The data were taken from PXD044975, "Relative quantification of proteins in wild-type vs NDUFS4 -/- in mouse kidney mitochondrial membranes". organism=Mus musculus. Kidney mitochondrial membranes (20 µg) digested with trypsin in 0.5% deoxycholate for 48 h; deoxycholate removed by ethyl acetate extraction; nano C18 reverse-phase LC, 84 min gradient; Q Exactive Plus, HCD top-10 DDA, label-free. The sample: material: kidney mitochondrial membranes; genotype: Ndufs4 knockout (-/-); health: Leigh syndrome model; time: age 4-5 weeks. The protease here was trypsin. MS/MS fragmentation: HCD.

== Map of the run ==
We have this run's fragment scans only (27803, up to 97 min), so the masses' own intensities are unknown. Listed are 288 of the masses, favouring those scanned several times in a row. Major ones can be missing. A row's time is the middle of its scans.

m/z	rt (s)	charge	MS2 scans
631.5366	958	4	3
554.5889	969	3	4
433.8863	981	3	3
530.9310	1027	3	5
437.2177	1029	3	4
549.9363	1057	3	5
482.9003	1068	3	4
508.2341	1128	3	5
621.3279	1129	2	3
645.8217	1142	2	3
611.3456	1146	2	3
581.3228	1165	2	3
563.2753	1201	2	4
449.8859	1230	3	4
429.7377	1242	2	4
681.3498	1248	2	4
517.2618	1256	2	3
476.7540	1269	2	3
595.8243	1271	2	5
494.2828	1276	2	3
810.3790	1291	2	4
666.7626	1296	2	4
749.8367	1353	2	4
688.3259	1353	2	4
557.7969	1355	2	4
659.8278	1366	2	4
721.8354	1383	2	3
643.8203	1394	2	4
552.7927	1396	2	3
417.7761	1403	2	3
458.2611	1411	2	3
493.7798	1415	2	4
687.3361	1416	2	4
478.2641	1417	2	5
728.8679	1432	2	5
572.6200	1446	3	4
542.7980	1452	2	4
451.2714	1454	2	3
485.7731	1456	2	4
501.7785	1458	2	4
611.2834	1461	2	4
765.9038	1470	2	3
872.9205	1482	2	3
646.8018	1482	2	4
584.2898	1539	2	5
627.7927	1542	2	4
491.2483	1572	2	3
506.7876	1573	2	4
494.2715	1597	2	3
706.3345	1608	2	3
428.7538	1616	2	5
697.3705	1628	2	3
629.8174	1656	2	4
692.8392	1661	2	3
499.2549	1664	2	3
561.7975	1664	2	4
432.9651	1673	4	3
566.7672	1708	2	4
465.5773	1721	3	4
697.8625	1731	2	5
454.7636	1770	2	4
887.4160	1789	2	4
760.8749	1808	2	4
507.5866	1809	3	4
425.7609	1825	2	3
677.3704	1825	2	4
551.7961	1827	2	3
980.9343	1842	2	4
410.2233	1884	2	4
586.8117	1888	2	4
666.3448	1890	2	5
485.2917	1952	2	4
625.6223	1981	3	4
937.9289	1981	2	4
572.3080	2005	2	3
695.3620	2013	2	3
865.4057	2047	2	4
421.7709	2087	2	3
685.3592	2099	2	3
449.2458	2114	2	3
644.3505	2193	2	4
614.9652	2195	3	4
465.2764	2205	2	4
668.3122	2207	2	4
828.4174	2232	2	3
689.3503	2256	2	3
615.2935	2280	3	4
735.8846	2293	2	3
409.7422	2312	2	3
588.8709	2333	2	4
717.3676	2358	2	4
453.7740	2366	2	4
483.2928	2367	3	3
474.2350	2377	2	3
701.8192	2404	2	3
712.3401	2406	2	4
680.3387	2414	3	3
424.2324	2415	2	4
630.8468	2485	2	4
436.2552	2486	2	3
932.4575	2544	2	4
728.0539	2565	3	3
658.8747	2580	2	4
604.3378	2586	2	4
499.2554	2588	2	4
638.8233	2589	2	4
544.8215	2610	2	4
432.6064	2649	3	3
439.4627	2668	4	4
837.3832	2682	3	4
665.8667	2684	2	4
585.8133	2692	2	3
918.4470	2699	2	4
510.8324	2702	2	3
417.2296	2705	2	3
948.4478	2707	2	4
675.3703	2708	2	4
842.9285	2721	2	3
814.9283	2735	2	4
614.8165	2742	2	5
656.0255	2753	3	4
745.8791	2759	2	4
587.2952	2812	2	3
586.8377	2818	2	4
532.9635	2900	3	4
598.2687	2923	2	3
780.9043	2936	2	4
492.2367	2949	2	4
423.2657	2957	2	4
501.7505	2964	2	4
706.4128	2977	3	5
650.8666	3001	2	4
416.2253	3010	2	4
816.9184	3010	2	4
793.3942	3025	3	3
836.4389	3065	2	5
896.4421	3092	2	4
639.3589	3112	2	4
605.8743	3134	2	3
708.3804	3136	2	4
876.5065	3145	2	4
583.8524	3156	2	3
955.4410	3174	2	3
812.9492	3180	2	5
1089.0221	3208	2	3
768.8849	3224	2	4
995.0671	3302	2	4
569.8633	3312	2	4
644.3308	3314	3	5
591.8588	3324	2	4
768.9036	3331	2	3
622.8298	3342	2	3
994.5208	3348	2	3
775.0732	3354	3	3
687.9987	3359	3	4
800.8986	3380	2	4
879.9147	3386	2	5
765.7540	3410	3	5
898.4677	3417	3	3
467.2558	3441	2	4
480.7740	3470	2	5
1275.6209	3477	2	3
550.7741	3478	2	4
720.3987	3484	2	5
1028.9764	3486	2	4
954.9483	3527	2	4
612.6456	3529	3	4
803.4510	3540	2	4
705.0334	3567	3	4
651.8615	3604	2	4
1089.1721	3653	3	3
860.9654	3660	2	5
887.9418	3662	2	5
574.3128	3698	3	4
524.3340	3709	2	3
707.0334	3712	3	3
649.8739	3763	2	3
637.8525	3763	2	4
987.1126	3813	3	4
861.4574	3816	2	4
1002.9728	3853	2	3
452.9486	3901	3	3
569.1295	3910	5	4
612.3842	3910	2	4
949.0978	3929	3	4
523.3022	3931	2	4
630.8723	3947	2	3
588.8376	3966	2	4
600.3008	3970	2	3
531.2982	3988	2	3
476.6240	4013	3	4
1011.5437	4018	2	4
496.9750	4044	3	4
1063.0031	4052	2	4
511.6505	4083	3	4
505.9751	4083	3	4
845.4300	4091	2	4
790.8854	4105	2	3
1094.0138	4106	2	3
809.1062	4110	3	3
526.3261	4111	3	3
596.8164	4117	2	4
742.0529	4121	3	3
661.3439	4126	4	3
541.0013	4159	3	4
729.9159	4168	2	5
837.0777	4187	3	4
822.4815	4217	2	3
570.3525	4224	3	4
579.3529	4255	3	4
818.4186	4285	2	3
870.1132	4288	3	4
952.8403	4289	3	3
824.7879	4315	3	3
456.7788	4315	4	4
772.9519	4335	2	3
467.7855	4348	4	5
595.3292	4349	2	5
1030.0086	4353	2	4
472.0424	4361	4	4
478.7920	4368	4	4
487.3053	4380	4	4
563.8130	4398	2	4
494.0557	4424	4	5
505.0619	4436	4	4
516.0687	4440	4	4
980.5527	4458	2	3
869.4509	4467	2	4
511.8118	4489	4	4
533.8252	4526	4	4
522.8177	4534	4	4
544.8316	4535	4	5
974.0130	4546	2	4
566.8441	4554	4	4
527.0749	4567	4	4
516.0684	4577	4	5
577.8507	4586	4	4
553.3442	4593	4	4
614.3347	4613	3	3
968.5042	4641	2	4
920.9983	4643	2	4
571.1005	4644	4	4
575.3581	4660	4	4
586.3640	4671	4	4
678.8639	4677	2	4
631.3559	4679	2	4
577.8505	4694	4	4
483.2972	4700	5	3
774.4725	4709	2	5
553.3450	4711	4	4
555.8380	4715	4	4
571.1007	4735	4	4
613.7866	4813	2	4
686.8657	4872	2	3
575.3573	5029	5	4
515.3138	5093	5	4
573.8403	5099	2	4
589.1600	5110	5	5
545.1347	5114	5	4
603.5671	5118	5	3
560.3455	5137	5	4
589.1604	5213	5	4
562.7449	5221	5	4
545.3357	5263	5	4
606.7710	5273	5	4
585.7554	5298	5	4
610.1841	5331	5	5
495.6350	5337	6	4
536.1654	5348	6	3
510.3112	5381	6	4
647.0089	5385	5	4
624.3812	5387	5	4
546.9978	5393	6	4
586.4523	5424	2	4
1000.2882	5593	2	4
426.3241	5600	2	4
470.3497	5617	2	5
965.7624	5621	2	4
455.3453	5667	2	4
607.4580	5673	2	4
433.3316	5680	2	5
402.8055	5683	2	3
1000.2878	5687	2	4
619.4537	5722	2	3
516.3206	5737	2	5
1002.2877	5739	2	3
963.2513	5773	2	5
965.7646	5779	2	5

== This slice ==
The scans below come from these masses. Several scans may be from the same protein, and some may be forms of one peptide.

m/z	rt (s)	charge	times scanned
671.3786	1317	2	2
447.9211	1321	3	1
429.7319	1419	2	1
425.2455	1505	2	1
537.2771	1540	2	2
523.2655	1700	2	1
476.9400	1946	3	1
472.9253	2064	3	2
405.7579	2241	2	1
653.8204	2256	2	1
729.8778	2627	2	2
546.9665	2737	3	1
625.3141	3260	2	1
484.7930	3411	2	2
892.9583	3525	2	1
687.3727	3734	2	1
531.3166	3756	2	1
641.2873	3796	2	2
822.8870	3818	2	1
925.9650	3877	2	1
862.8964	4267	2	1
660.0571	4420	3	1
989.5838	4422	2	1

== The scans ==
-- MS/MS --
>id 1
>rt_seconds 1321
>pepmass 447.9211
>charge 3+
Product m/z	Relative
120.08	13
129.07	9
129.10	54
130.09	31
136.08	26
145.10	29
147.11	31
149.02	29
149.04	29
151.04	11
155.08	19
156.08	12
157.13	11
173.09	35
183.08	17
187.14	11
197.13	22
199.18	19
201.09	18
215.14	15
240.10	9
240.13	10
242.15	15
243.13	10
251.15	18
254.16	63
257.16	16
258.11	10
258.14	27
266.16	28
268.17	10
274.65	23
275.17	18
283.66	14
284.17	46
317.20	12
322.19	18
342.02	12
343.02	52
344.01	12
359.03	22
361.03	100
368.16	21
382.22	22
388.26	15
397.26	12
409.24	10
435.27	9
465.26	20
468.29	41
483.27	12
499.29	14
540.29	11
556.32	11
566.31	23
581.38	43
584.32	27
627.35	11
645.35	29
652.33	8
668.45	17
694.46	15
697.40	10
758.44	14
Peak identities: {"y_1": 147.11, "y_2": 275.17, "y_3": 388.26, "y_5": 645.35, "y_6": 758.44, "b_2": 254.16, "b_3": 382.22, "b_4": 483.27, "b_5": 584.32, "b_6": 697.40, "y_1-H2O": 129.10, "y_1-NH3": 130.09, "y_2-H2O": 257.16, "y_2-NH3": 258.14, "y_4-NH3": 499.29, "y_5-H2O": 627.35, "b_4-H2O": 465.26, "b_5-H2O": 566.31, "b_5-H2O²⁺": 283.66, "a_5": 556.32}
Rank 1: RPQTTLEQLQK [99%]
From: 3-ketoacyl-CoA thiolase, mitochondrial (Acaa2, Q8BWT1)

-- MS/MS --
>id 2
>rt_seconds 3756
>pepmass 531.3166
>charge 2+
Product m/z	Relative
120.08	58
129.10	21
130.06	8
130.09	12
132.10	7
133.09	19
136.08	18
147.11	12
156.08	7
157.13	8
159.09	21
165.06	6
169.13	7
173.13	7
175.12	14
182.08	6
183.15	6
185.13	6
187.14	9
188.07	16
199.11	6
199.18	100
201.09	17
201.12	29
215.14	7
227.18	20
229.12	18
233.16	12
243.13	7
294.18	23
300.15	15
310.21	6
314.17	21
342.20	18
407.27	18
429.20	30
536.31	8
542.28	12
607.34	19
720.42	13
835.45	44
Peak identities: {"y_1": 147.11, "y_2": 294.18, "y_3": 407.27, "y_4": 536.31, "y_5": 607.34, "y_6": 720.42, "y_7": 835.45, "b_2": 227.18, "b_3": 342.20, "y_1-H2O": 129.10, "y_1-NH3": 130.09, "a_2": 199.18, "int(IA-CO)": 157.13, "int(IA)": 185.13, "int(AE)": 201.09, "int(LD-CO)": 201.12, "int(EL-CO)": 215.14, "int(LD)": 229.12, "int(EL)": 243.13, "int(DIA)": 300.15, "int(IAE)": 314.17, "int(DIAE)": 429.20, "immonium F": 120.08}
Rank 1: LLDIAELFK [99%]
From: Carnitine O-palmitoyltransferase 1, muscle isoform (Cpt1b, Q924X2)

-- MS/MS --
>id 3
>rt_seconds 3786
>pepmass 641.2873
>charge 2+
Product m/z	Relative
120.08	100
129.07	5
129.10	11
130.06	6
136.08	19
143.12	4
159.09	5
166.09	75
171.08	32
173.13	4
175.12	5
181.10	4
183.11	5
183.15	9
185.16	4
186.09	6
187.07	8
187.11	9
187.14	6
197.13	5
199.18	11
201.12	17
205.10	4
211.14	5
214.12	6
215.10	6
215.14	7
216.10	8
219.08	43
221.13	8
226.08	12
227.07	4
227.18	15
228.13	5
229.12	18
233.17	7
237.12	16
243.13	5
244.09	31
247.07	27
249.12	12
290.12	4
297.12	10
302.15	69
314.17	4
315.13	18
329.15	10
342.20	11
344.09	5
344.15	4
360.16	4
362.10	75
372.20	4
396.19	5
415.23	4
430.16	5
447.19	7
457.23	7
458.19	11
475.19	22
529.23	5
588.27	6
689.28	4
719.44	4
Peak identities: {"y_1": 166.09, "y_2": 237.12, "b_2": 247.07, "b_3": 362.10, "b_4": 475.19, "b_5": 588.27, "b_3-H2O": 344.09, "a_2": 219.08, "a_4": 447.19, "int(DV-CO)": 187.11, "int(LI-CO)": 199.18, "int(DL-CO)": 201.12, "int(VN)": 214.12, "int(DV)": 215.10, "int(NE-CO)": 216.10, "int(NE-H2O)": 226.08, "int(LI)": 227.18, "int(DL)": 229.12, "int(NE)": 244.09, "int(NEA-H2O)": 297.12, "int(NEA)": 315.13, "int(DVN)": 329.15, "int(DLI)": 342.20, "int(MDL)": 360.16, "int(DLID)": 457.23, "int(DVNE)": 458.19, "immonium F": 120.08}
Rank 1: DMDLIDVNEAF [99%]
From: 3-ketoacyl-CoA thiolase, mitochondrial (Acaa2, Q8BWT1)

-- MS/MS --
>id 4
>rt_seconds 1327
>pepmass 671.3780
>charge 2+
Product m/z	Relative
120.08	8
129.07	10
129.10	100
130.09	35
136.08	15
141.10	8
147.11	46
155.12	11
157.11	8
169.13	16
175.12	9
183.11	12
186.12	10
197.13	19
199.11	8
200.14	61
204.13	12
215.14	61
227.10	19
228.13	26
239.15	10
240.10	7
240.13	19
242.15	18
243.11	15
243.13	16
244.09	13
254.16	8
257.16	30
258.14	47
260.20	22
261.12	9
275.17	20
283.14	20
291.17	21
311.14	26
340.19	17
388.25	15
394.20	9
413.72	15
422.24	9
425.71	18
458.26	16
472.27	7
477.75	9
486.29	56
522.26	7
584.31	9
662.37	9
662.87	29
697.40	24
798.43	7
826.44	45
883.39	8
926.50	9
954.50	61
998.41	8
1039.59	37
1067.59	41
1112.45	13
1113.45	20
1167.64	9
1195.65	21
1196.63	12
Same neutral mass as scan 1, at another charge and at about the same time. Shared peaks include scan 1's b_2, b_5, b_6, y_1, y_2 and y_3.
Peak identities: {"y_1": 147.11, "y_2": 275.17, "y_3": 388.25, "b_2": 254.16, "b_5": 584.31, "b_6": 697.40, "b_7": 826.44, "b_7²⁺": 413.72, "b_8": 954.50, "b_8²⁺": 477.75, "b_9": 1067.59, "b_10": 1195.65, "y_1-H2O": 129.10, "y_1-NH3": 130.09, "y_2-H2O": 257.16, "y_2-NH3": 258.14, "y_10-H2O": 1167.64, "a_9": 1039.59, "p-H2O²⁺": 662.37, "p-NH3²⁺": 662.87}
Rank 1: RPQTTLEQLQK [99%]
From: 3-ketoacyl-CoA thiolase, mitochondrial (Acaa2, Q8BWT1)

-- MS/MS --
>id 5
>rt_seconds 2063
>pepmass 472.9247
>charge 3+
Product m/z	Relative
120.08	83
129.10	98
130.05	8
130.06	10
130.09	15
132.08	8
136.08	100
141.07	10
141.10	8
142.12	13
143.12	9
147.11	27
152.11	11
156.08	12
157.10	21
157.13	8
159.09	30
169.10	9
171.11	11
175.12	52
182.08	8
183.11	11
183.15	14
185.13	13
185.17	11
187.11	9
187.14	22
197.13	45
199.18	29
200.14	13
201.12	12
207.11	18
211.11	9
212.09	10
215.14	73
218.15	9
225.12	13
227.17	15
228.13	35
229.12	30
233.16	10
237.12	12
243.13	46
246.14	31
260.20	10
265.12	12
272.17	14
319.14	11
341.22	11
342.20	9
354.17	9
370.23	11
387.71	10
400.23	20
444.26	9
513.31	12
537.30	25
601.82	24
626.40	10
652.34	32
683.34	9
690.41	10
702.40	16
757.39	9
Peak identities: {"y_1": 175.12, "y_6²⁺": 387.71, "y_7²⁺": 444.26, "y_8²⁺": 537.30, "y_9²⁺": 601.82, "y_10²⁺": 652.34, "b_2": 215.14, "y_6-NH3": 757.39, "b_2-H2O": 197.13, "a_2": 187.14, "immonium W": 159.09}
Rank 1: LTEWLVTENRR [99%]
From: Angiotensin-converting enzyme (Ace, P09470)

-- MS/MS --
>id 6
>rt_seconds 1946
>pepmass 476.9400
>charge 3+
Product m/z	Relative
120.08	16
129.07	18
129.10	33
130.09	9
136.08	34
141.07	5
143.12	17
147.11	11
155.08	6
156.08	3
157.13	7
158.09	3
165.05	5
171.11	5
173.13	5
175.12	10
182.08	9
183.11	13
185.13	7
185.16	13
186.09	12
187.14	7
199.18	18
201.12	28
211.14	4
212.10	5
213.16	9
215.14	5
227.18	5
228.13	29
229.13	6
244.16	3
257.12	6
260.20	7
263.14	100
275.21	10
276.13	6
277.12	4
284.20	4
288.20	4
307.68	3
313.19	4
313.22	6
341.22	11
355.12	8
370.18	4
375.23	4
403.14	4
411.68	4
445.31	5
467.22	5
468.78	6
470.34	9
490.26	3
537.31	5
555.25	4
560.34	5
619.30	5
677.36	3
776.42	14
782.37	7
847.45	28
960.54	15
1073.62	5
Peak identities: {"y_1": 147.11, "y_2": 275.21, "y_4": 445.31, "y_5": 560.34, "y_7": 776.42, "y_8": 847.45, "y_9": 960.54, "y_10": 1073.62, "y_10²⁺": 537.31, "b_2": 129.07, "b_3": 186.09, "b_4": 257.12, "y_1-H2O": 129.10, "y_1-NH3": 130.09, "a_3": 158.09, "a_4": 229.13, "int(GAV)": 228.13, "int(AVI)": 284.20, "int(GAVI)": 341.22, "int(ASED)": 403.14}
Rank 1: GAGAVIIASEDAVKK [99%]
From: 3-ketoacyl-CoA thiolase, mitochondrial (Acaa2, Q8BWT1)

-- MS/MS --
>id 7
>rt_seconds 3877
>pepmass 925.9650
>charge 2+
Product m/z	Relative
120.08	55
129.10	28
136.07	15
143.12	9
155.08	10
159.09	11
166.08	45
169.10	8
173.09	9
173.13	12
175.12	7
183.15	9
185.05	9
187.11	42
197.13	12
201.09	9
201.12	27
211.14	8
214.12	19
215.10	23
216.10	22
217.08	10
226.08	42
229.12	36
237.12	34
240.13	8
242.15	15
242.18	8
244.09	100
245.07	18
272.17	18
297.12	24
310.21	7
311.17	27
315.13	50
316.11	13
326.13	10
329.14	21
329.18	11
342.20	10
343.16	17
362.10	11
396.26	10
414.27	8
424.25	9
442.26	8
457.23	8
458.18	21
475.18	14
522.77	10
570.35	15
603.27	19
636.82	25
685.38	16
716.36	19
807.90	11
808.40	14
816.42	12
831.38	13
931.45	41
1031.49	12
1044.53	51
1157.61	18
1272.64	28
Relative to scan 3, the neutral mass is about 569.36 Da heavier. The peaks in common include scan 3's y_1 and y_2. Shifted by that mass: scan 3's b_2 to 816.42 (b_8 here), b_3 to 931.45 (b_9 here), b_4 to 1044.53 (b_10 here), b_5 to 1157.61 (b_11 here).
Peak identities: {"y_1": 166.08, "y_2": 237.12, "b_3": 242.15, "b_4": 329.18, "b_5": 442.26, "b_6": 570.35, "b_7": 685.38, "b_8": 816.42, "b_9": 931.45, "b_10": 1044.53, "b_10²⁺": 522.77, "b_11": 1157.61, "b_12": 1272.64, "b_12²⁺": 636.82, "b_15²⁺": 807.90, "b_4-H2O": 311.17, "b_5-H2O": 424.25, "b_9-H2O²⁺": 457.23, "a_5": 414.27, "int(NEA-H2O)": 297.12, "int(NEA)": 315.13, "int(DVN)": 329.14, "int(DLI)": 342.20, "int(VNE)": 343.16, "int(DMD)": 362.10, "int(DVNE)": 458.18, "int(DMDL)": 475.18, "immonium F": 120.08, "b_15²⁺ isotope": 808.40}
Rank 1: AGLSLKDMDLIDVNEAF [99%]
From: 3-ketoacyl-CoA thiolase, mitochondrial (Acaa2, Q8BWT1)

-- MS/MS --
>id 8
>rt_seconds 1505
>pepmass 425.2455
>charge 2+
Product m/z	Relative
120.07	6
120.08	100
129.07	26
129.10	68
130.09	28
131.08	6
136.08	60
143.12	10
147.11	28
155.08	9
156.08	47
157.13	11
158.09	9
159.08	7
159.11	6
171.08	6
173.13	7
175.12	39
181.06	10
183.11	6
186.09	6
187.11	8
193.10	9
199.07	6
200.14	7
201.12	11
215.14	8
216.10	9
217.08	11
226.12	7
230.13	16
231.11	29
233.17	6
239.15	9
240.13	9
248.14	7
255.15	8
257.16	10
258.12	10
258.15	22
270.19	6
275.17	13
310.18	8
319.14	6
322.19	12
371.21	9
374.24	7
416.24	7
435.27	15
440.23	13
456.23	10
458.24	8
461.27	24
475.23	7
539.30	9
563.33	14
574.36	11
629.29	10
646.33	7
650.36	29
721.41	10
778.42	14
Peak identities: {"y_1": 147.11, "y_2": 275.17, "y_3": 374.24, "y_4": 461.27, "y_5": 574.36, "y_1-H2O": 129.10, "y_1-NH3": 130.09, "y_2-H2O": 257.16, "y_2-NH3": 258.15, "b_2-H2O": 258.12, "b_3-H2O": 371.21, "b_4-H2O": 458.24, "a_2": 248.14, "p-H2O²⁺": 416.24, "immonium F": 120.08}
Rank 1: QFLSVQK [99%]
From: 3-ketoacyl-CoA thiolase, mitochondrial (Acaa2, Q8BWT1)

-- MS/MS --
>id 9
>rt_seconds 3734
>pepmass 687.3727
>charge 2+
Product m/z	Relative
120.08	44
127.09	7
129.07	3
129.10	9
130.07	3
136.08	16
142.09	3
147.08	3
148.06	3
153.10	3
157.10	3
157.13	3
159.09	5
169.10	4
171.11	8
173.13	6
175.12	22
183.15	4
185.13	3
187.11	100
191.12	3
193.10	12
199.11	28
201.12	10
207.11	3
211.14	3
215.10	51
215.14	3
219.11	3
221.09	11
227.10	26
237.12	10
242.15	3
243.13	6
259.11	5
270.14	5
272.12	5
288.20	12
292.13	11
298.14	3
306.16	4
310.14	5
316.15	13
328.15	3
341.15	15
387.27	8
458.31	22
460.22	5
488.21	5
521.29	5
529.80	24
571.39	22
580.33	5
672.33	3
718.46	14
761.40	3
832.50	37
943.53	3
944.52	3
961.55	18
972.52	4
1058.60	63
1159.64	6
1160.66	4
Peak identities: {"y_1": 175.12, "y_2": 288.20, "y_3": 387.27, "y_4": 458.31, "y_5": 571.39, "y_6": 718.46, "y_7": 832.50, "y_8": 961.55, "y_9": 1058.60, "y_9²⁺": 529.80, "y_10": 1159.64, "y_10²⁺": 580.33, "b_2": 215.10, "b_3": 316.15, "y_8-H2O": 943.53, "y_8-NH3": 944.52, "y_9-NH3²⁺": 521.29, "b_3-H2O": 298.14, "a_2": 187.11, "int(LA-CO)": 157.13, "int(AV)": 171.11, "int(VT-CO)": 173.13, "int(LA)": 185.13, "int(TP)": 199.11, "int(VT)": 201.12, "int(PE)": 227.10, "int(TPE-H2O)": 310.14, "int(TPE)": 328.15, "int(PEN)": 341.15, "int(PENF)": 488.21, "int(PENFLA)": 672.33, "immonium F": 120.08}
Rank 1: DVTPENFLAVLR [99%]
From: Legumain (Lgmn, O89017)

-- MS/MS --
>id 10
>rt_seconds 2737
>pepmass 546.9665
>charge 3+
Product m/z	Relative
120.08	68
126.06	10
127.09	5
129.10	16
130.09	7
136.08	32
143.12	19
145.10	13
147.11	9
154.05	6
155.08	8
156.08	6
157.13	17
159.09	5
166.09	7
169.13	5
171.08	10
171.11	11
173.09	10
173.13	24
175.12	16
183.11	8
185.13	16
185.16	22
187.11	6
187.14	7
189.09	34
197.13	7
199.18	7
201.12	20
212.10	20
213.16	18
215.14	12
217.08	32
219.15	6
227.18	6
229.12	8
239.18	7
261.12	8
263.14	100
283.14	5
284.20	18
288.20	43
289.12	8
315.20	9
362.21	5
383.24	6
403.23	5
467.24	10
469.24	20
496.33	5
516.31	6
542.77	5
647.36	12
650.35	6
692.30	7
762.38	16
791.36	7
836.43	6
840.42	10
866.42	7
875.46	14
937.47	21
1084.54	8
Peak identities: {"y_1": 147.11, "y_3": 383.24, "y_4": 496.33, "y_7": 840.42, "y_8": 937.47, "y_8²⁺": 469.24, "y_9": 1084.54, "y_9²⁺": 542.77, "b_2": 173.09, "y_1-H2O": 129.10, "y_1-NH3": 130.09, "b_2-H2O": 155.08, "b_3-H2O": 212.10, "a_2": 145.10, "int(GIL)": 284.20, "int(PNDDLH)": 692.30, "immonium F": 120.08}
Rank 1: ATGILVFPNDDLHVK [99%]
From: Legumain (Lgmn, O89017)

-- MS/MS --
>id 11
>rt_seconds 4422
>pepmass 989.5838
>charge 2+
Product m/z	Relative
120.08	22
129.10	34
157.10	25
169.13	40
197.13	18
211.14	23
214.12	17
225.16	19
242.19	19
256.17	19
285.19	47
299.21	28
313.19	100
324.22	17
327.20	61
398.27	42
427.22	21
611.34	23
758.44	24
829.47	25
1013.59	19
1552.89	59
Peak identities: {"y_7": 758.44, "y_8": 829.47, "y_10": 1013.59, "y_15": 1552.89, "b_2": 157.10, "b_3": 256.17, "b_4": 313.19, "y_3-H2O": 299.21, "a_2": 129.10, "a_4": 285.19, "int(PV-CO)": 169.13, "int(PV)": 197.13, "int(IP)": 211.14, "int(ALAA)": 327.20, "int(PVTE)": 427.22, "int(PVTEIA)": 611.34}
Rank 1: GVVGIPVTEIALAAQELGIK [90%]
From: 2-hydroxyacyl-CoA lyase 1 (Hacl1, Q9QXE0)

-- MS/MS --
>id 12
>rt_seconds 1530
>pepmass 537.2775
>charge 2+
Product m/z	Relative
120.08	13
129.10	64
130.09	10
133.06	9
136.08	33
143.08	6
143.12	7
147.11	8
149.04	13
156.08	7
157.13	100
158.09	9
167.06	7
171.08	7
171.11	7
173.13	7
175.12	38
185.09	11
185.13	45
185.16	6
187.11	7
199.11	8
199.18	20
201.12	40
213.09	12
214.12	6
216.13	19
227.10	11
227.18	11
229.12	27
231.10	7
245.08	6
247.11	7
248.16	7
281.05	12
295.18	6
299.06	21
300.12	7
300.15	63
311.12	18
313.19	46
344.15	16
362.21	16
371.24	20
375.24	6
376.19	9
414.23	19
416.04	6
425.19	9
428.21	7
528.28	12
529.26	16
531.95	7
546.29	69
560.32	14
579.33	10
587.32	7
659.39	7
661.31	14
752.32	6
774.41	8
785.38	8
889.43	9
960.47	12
Peak identities: {"y_1": 133.06, "y_3": 362.21, "y_5": 546.29, "y_6": 661.31, "y_7": 774.41, "y_8": 889.43, "b_2": 185.13, "b_3": 300.15, "y_5-NH3": 529.26, "a_2": 157.13, "p-H2O²⁺": 528.28, "int(PSK-H2O)": 295.18, "int(DPS)": 300.12, "int(PSK)": 313.19, "int(DLD)": 344.15, "int(PSKT)": 414.23, "int(DPSK)": 428.21}
Rank 1: ALDLDPSKTN [99%]
From: 3-ketoacyl-CoA thiolase, mitochondrial (Acaa2, Q8BWT1)

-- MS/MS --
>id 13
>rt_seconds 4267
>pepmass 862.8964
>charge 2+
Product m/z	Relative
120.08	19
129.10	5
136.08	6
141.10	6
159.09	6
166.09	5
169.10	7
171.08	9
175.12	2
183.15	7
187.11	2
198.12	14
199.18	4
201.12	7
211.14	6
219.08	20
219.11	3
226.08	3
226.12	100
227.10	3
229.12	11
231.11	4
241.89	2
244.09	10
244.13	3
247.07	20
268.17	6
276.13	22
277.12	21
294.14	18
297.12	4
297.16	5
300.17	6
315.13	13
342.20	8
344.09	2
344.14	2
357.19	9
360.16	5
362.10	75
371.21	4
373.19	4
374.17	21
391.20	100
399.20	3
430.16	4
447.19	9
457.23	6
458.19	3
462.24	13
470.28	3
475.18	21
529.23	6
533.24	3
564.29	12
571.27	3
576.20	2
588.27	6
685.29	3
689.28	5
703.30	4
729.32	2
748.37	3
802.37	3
Relative to scan 3, this peptide measures about 443.22 Da heavier. Recurring here: scan 3's b_2, b_3, b_4, b_5 and y_1.
Peak identities: {"y_1": 166.09, "y_2": 294.14, "y_3": 391.20, "b_2": 247.07, "b_3": 362.10, "b_4": 475.18, "b_5": 588.27, "b_6": 703.30, "b_7": 802.37, "y_2-H2O": 276.13, "y_2-NH3": 277.12, "y_3-H2O": 373.19, "y_3-NH3": 374.17, "b_3-H2O": 344.09, "b_6-H2O": 685.29, "a_2": 219.08, "a_4": 447.19, "int(AP-CO)": 141.10, "int(AP)": 169.10, "int(PQ-CO)": 198.12, "int(DL-CO)": 201.12, "int(AF)": 219.11, "int(NE-H2O)": 226.08, "int(PQ)": 226.12, "int(DL)": 229.12, "int(NE)": 244.09, "int(NEA-H2O)": 297.12, "int(APQ)": 297.16, "int(NEA)": 315.13, "int(DLI)": 342.20, "int(MDL)": 360.16, "int(DLID)": 457.23, "int(DVNE)": 458.19, "immonium F": 120.08}
Rank 1: DMDLIDVNEAFAPQF [99%]
From: 3-ketoacyl-CoA thiolase, mitochondrial (Acaa2, Q8BWT1)

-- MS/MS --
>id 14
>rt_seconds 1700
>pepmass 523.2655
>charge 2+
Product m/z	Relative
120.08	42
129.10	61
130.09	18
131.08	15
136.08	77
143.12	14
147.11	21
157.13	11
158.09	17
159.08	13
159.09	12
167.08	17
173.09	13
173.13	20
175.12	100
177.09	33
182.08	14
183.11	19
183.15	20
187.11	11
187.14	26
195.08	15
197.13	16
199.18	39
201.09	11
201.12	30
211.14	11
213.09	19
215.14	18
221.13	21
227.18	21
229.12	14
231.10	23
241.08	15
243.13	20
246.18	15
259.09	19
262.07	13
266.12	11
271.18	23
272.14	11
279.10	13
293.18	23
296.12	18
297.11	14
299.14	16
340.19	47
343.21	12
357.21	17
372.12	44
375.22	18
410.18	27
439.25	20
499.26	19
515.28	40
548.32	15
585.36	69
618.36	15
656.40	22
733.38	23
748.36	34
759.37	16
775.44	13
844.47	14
Peak identities: {"y_1": 147.11, "y_2": 246.18, "y_3": 375.22, "y_5": 585.36, "y_5²⁺": 293.18, "y_6": 656.40, "b_2": 259.09, "y_1-H2O": 129.10, "y_1-NH3": 130.09, "y_3-H2O": 357.21, "b_2-H2O": 241.08, "b_3-H2O": 372.12, "a_2": 231.10, "int(PIE)": 340.19, "int(PIEV)": 439.25}
Rank 1: EEMAPIEVK [99%]
From: 3-ketoacyl-CoA thiolase, mitochondrial (Acaa2, Q8BWT1)

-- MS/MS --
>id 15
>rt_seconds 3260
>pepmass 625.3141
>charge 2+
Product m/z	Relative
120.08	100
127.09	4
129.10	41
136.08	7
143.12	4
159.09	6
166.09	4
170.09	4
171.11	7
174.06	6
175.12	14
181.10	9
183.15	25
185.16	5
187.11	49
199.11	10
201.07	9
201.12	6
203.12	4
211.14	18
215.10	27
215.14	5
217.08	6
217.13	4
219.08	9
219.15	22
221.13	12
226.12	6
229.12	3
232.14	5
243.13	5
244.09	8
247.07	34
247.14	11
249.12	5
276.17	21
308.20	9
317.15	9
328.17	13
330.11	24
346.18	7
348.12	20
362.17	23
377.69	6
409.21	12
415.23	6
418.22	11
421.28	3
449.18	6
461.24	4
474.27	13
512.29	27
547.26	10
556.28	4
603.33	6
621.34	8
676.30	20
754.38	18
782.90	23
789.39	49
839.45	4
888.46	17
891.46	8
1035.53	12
Peak identities: {"y_1": 175.12, "y_2": 232.14, "y_3": 418.22, "y_4": 547.26, "y_5": 676.30, "y_6": 789.39, "y_7": 888.46, "y_8": 1035.53, "b_2": 215.10, "b_3": 362.17, "b_4": 461.24, "a_2": 187.11, "immonium F": 120.08, "immonium W": 159.09}
Rank 1: DVFVIEEWGR [99%]
From: Peroxiredoxin-5, mitochondrial (Prdx5, P99029)

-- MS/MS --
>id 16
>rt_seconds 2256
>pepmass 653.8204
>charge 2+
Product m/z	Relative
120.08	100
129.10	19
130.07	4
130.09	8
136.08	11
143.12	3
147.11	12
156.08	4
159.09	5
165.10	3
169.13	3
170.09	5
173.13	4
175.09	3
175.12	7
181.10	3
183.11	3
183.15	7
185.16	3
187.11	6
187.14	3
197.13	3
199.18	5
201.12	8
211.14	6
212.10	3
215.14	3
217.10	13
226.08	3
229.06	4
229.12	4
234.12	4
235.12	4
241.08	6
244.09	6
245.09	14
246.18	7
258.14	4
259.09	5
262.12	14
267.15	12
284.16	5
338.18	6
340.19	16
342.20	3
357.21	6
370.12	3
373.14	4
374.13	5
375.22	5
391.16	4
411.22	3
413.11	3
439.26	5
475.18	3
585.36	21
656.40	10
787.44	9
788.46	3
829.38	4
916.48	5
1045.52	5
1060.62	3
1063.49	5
Relative to scan 14, the neutral mass is about 261.11 Da heavier. Shared peaks include scan 14's y_1, y_2, y_3, y_5 and y_6.
Peak identities: {"y_1": 147.11, "y_2": 246.18, "y_3": 375.22, "y_5": 585.36, "y_6": 656.40, "y_7": 787.44, "y_8": 916.48, "y_9": 1045.52, "b_2": 262.12, "b_3": 391.16, "y_1-H2O": 129.10, "y_1-NH3": 130.09, "y_3-H2O": 357.21, "b_2-NH3": 245.09, "b_3-NH3": 374.13, "a_2": 234.12, "int(PI-CO)": 183.15, "int(EV-CO)": 201.12, "int(PI)": 211.14, "int(NE-H2O)": 226.08, "int(EV)": 229.12, "int(EE-H2O)": 241.08, "int(NE)": 244.09, "int(EE)": 259.09, "int(PIE)": 340.19, "int(IEV)": 342.20, "int(PIEV)": 439.26, "immonium F": 120.08}
Rank 1: FNEEMAPIEVK [99%]
From: 3-ketoacyl-CoA thiolase, mitochondrial (Acaa2, Q8BWT1)

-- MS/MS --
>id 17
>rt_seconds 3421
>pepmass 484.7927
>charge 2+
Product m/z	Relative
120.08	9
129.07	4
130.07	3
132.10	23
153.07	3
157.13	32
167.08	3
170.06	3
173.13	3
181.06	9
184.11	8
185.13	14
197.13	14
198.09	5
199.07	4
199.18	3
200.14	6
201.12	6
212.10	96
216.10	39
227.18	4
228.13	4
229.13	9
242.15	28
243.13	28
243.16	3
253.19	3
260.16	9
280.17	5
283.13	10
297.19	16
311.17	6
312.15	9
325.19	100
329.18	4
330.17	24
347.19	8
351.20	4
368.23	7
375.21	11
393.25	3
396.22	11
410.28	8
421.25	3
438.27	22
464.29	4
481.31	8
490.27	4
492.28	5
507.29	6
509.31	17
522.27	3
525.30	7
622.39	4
Peak identities: {"y_1": 132.10, "y_2": 260.16, "y_3": 347.19, "b_2": 185.13, "b_4": 396.22, "b_5": 509.31, "b_6": 622.39, "y_2-H2O": 242.15, "y_2-NH3": 243.13, "y_3-H2O": 329.18, "y_3-NH3": 330.17, "b_5-NH3": 492.28, "a_2": 157.13, "a_4": 368.23, "a_5": 481.31, "int(PNI)": 325.19, "int(PNIL)": 438.27, "int(PNILS)": 525.30}
Rank 1: LAPNILSQL [99%]
From: Peroxiredoxin-5, mitochondrial (Prdx5, P99029)

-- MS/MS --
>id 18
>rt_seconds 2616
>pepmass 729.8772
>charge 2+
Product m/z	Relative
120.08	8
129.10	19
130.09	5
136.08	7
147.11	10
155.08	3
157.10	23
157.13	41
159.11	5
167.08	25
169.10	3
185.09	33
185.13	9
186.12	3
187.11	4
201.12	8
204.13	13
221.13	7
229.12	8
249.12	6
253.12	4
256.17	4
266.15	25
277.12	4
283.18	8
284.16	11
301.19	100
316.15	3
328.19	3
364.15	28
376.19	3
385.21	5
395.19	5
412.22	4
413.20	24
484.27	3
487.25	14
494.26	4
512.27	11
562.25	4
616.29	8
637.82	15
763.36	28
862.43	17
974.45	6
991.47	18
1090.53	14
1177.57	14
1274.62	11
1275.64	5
Peak identities: {"y_1": 147.11, "y_2": 204.13, "y_3": 301.19, "y_5": 487.25, "y_6": 616.29, "y_7": 763.36, "y_8": 862.43, "y_9": 991.47, "y_10": 1090.53, "y_11": 1177.57, "y_12": 1274.62, "y_12²⁺": 637.82, "b_2": 185.13, "y_1-H2O": 129.10, "y_1-NH3": 130.09, "y_2-H2O": 186.12, "y_2-NH3": 187.11, "y_3-H2O": 283.18, "y_3-NH3": 284.16, "y_4-H2O": 412.22, "y_4-NH3": 413.20, "y_9-NH3": 974.45, "a_2": 157.13, "int(PG)": 155.08, "int(PS-CO)": 157.10, "int(PS-H2O)": 167.08, "int(PS)": 185.09, "int(VE-CO)": 201.12, "int(VE)": 229.12, "int(FE-CO)": 249.12, "int(FE)": 277.12, "int(SVE)": 316.15, "int(VEV)": 328.19, "int(EVF)": 376.19, "int(PSVEV)": 512.27, "immonium F": 120.08}
Rank 1: AIPSVEVFEGEPGK [99%]
From: Peroxiredoxin-5, mitochondrial (Prdx5, P99029)

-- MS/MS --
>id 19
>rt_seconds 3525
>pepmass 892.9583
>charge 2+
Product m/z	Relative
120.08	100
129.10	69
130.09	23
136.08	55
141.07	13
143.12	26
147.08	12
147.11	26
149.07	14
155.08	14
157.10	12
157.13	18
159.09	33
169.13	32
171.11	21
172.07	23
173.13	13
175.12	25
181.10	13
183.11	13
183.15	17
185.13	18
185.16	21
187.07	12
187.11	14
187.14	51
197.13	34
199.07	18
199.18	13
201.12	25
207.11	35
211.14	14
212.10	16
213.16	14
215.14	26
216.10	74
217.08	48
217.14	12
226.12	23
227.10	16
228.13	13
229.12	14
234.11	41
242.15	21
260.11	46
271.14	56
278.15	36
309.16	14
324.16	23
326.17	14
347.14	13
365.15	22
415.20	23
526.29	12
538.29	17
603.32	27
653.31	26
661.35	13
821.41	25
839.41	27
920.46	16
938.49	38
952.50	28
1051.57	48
Peak identities: {"y_2": 234.11, "y_3": 365.15, "b_2": 197.13, "b_8": 839.41, "b_9": 938.49, "b_10": 1051.57, "y_2-H2O": 216.10, "y_2-NH3": 217.08, "y_3-H2O": 347.14, "b_8-H2O": 821.41, "b_9-H2O": 920.46, "a_2": 169.13, "int(VGN)": 271.14, "int(PPE)": 324.16, "int(PPETI)": 538.29}
Rank 1: VPPETIDSVIVGNVMQS [90%]
From: 3-ketoacyl-CoA thiolase, mitochondrial (Acaa2, Q8BWT1)

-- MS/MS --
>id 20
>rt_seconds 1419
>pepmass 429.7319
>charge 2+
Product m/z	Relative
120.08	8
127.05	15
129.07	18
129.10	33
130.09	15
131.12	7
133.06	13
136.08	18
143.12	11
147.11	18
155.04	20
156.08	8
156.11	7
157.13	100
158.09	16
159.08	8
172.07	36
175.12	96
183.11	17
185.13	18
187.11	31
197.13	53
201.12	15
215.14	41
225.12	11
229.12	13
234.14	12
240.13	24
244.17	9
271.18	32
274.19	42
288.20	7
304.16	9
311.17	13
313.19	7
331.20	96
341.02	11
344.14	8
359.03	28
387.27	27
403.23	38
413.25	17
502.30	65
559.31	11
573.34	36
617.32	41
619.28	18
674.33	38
Compared with scan 12, the neutral mass is about 215.09 Da lighter. The peaks in common include scan 12's b_2. Moved by the same mass: scan 12's y_3 to 147.11 (y_1 here), y_5 to 331.20 (y_3 here), y_7 to 559.31 (y_5 here), y_8 to 674.33 (y_6 here).
Peak identities: {"y_1": 147.11, "y_2": 234.14, "y_3": 331.20, "y_5": 559.31, "y_6": 674.33, "b_2": 185.13, "y_1-H2O": 129.10, "y_1-NH3": 130.09, "y_3-H2O": 313.19, "a_2": 157.13, "int(DLD)": 344.14}
Rank 1: ALDLDPSK [95%]
From: 3-ketoacyl-CoA thiolase, mitochondrial (Acaa2, Q8BWT1)

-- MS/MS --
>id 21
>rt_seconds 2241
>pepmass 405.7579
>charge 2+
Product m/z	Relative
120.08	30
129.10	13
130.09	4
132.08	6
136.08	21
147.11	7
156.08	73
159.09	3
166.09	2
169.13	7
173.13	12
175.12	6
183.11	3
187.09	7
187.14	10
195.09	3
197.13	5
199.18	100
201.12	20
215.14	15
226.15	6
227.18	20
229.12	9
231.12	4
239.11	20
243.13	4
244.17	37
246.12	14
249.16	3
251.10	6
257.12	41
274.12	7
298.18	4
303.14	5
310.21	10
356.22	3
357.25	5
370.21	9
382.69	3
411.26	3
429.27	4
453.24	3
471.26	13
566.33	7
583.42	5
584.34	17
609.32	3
Peak identities: {"y_1": 156.08, "y_2": 257.12, "y_3": 370.21, "y_4": 471.26, "y_5": 584.34, "b_2": 227.18, "y_2-H2O": 239.11, "y_4-H2O": 453.24, "y_5-H2O": 566.33, "a_2": 199.18, "int(LT-CO)": 187.14, "int(LT-H2O)": 197.13, "int(LT)": 215.14, "int(LTLT)": 429.27}
Rank 1: LILTLTH [99%]
From: Fatty acid-binding protein, heart (Fabp3, P11404)

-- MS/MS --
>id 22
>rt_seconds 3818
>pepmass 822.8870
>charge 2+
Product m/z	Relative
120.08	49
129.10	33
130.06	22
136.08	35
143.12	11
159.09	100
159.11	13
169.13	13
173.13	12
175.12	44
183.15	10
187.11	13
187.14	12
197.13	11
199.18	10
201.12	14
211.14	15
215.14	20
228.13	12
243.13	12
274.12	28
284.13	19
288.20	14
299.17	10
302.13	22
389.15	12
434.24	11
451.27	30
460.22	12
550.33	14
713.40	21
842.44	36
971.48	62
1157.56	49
Peak identities: {"y_1": 175.12, "y_2": 288.20, "y_3": 451.27, "y_4": 550.33, "y_5": 713.40, "y_6": 842.44, "y_7": 971.48, "y_8": 1157.56, "b_2": 187.11, "b_3": 302.13, "y_3-NH3": 434.24, "b_3-H2O": 284.13, "a_2": 159.11, "int(SDW)": 389.15, "immonium Y": 136.08, "immonium W": 159.09}
Rank 1: VSDWWEEYVYLR [99%]
From: Carnitine O-palmitoyltransferase 1, muscle isoform (Cpt1b, Q924X2)

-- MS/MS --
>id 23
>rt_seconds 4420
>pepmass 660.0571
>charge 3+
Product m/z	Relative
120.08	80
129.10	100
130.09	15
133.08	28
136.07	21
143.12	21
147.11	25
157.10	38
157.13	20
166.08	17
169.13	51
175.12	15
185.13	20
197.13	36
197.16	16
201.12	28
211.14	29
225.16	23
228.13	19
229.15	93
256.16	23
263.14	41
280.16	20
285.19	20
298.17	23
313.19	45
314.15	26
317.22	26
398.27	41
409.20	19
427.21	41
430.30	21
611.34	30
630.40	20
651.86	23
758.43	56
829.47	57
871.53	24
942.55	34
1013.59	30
Same neutral mass as scan 11, in a different charge state and at about the same time. Shared peaks include that scan's b_2, b_3, b_4, y_7, y_8 and y_10.
Peak identities: {"y_1": 147.11, "y_3": 317.22, "y_4": 430.30, "y_7": 758.43, "y_8": 829.47, "y_9": 942.55, "y_10": 1013.59, "b_2": 157.10, "b_3": 256.16, "b_4": 313.19, "y_1-NH3": 130.09, "a_2": 129.10, "a_4": 285.19, "int(PVT-H2O)": 280.16, "int(PVT)": 298.17, "int(PVTE)": 427.21, "int(PVTEIA)": 611.34}
Rank 1: GVVGIPVTEIALAAQELGIK [99%]
From: 2-hydroxyacyl-CoA lyase 1 (Hacl1, Q9QXE0)

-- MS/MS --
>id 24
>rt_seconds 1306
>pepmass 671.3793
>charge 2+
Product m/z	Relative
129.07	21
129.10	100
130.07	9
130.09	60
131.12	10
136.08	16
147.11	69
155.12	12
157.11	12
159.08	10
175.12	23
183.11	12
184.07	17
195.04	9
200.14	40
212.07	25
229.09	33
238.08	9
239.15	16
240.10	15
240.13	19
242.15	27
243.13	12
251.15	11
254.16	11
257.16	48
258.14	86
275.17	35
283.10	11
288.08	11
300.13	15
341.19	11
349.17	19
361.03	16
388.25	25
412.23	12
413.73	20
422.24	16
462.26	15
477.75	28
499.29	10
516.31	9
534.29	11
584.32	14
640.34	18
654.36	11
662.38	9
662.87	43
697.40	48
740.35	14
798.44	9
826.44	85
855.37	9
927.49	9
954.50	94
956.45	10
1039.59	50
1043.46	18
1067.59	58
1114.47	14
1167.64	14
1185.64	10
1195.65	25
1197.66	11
The same neutral mass as scan 1, in a different charge state and at about the same time. Recurring here: that scan's b_2, b_5, b_6, y_1, y_2 and y_3.
Peak identities: {"y_1": 147.11, "y_2": 275.17, "y_3": 388.25, "y_4": 516.31, "y_10": 1185.64, "b_2": 254.16, "b_5": 584.32, "b_6": 697.40, "b_7": 826.44, "b_7²⁺": 413.73, "b_8": 954.50, "b_8²⁺": 477.75, "b_9": 1067.59, "b_9²⁺": 534.29, "b_10": 1195.65, "y_1-H2O": 129.10, "y_1-NH3": 130.09, "y_2-H2O": 257.16, "y_2-NH3": 258.14, "y_4-NH3": 499.29, "y_10-H2O": 1167.64, "a_7": 798.44, "a_9": 1039.59, "p-H2O²⁺": 662.38, "p-NH3²⁺": 662.87, "int(QL)": 242.15, "int(LE)": 243.13}
Rank 1: RPQTTLEQLQK [99%]
From: 3-ketoacyl-CoA thiolase, mitochondrial (Acaa2, Q8BWT1)

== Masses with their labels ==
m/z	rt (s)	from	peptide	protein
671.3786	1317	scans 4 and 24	RPQTTLEQLQK	Acaa2
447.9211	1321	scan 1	RPQTTLEQLQK	Acaa2
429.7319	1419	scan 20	ALDLDPSK	Acaa2
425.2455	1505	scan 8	QFLSVQK	Acaa2
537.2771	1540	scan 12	ALDLDPSKTN	Acaa2
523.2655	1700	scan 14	EEMAPIEVK	Acaa2
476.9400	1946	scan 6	GAGAVIIASEDAVKK	Acaa2
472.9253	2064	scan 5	LTEWLVTENRR	Ace
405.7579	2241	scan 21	LILTLTH	Fabp3
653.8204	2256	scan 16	FNEEMAPIEVK	Acaa2
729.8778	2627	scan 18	AIPSVEVFEGEPGK	Prdx5
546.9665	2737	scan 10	ATGILVFPNDDLHVK	Lgmn
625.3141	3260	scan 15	DVFVIEEWGR	Prdx5
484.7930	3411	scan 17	LAPNILSQL	Prdx5
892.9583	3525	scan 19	VPPETIDSVIVGNVMQS	Acaa2
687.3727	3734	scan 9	DVTPENFLAVLR	Lgmn
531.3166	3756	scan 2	LLDIAELFK	Cpt1b
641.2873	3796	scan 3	DMDLIDVNEAF	Acaa2
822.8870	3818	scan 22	VSDWWEEYVYLR	Cpt1b
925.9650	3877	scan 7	AGLSLKDMDLIDVNEAF	Acaa2
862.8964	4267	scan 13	DMDLIDVNEAFAPQF	Acaa2
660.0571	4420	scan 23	GVVGIPVTEIALAAQELGIK	Hacl1
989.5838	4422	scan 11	GVVGIPVTEIALAAQELGIK	Hacl1

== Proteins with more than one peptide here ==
- Scans 1, 3, 4, 6, 7, 8, 12, 13, 14, 16, 19, 20 and 24: 11 peptides of 3-ketoacyl-CoA thiolase, mitochondrial (Acaa2, Q8BWT1). These scans cover residues 46-62, 199-209, 224-234, 256-270 and 307-342 of its 397 residues.
- Scans 2 and 22: 2 peptides of Carnitine O-palmitoyltransferase 1, muscle isoform (Cpt1b, Q924X2). These scans cover residues 234-245 and 758-766 of its 772 residues.
- Scans 9 and 10: 2 peptides of Legumain (Lgmn, O89017). These scans cover residues 109-120 and 152-166 of its 435 residues.
- Scans 15, 17 and 18: 3 peptides of Peroxiredoxin-5, mitochondrial (Prdx5, P99029). These scans cover residues 57-70, 126-135 and 202-210 of its 210 residues.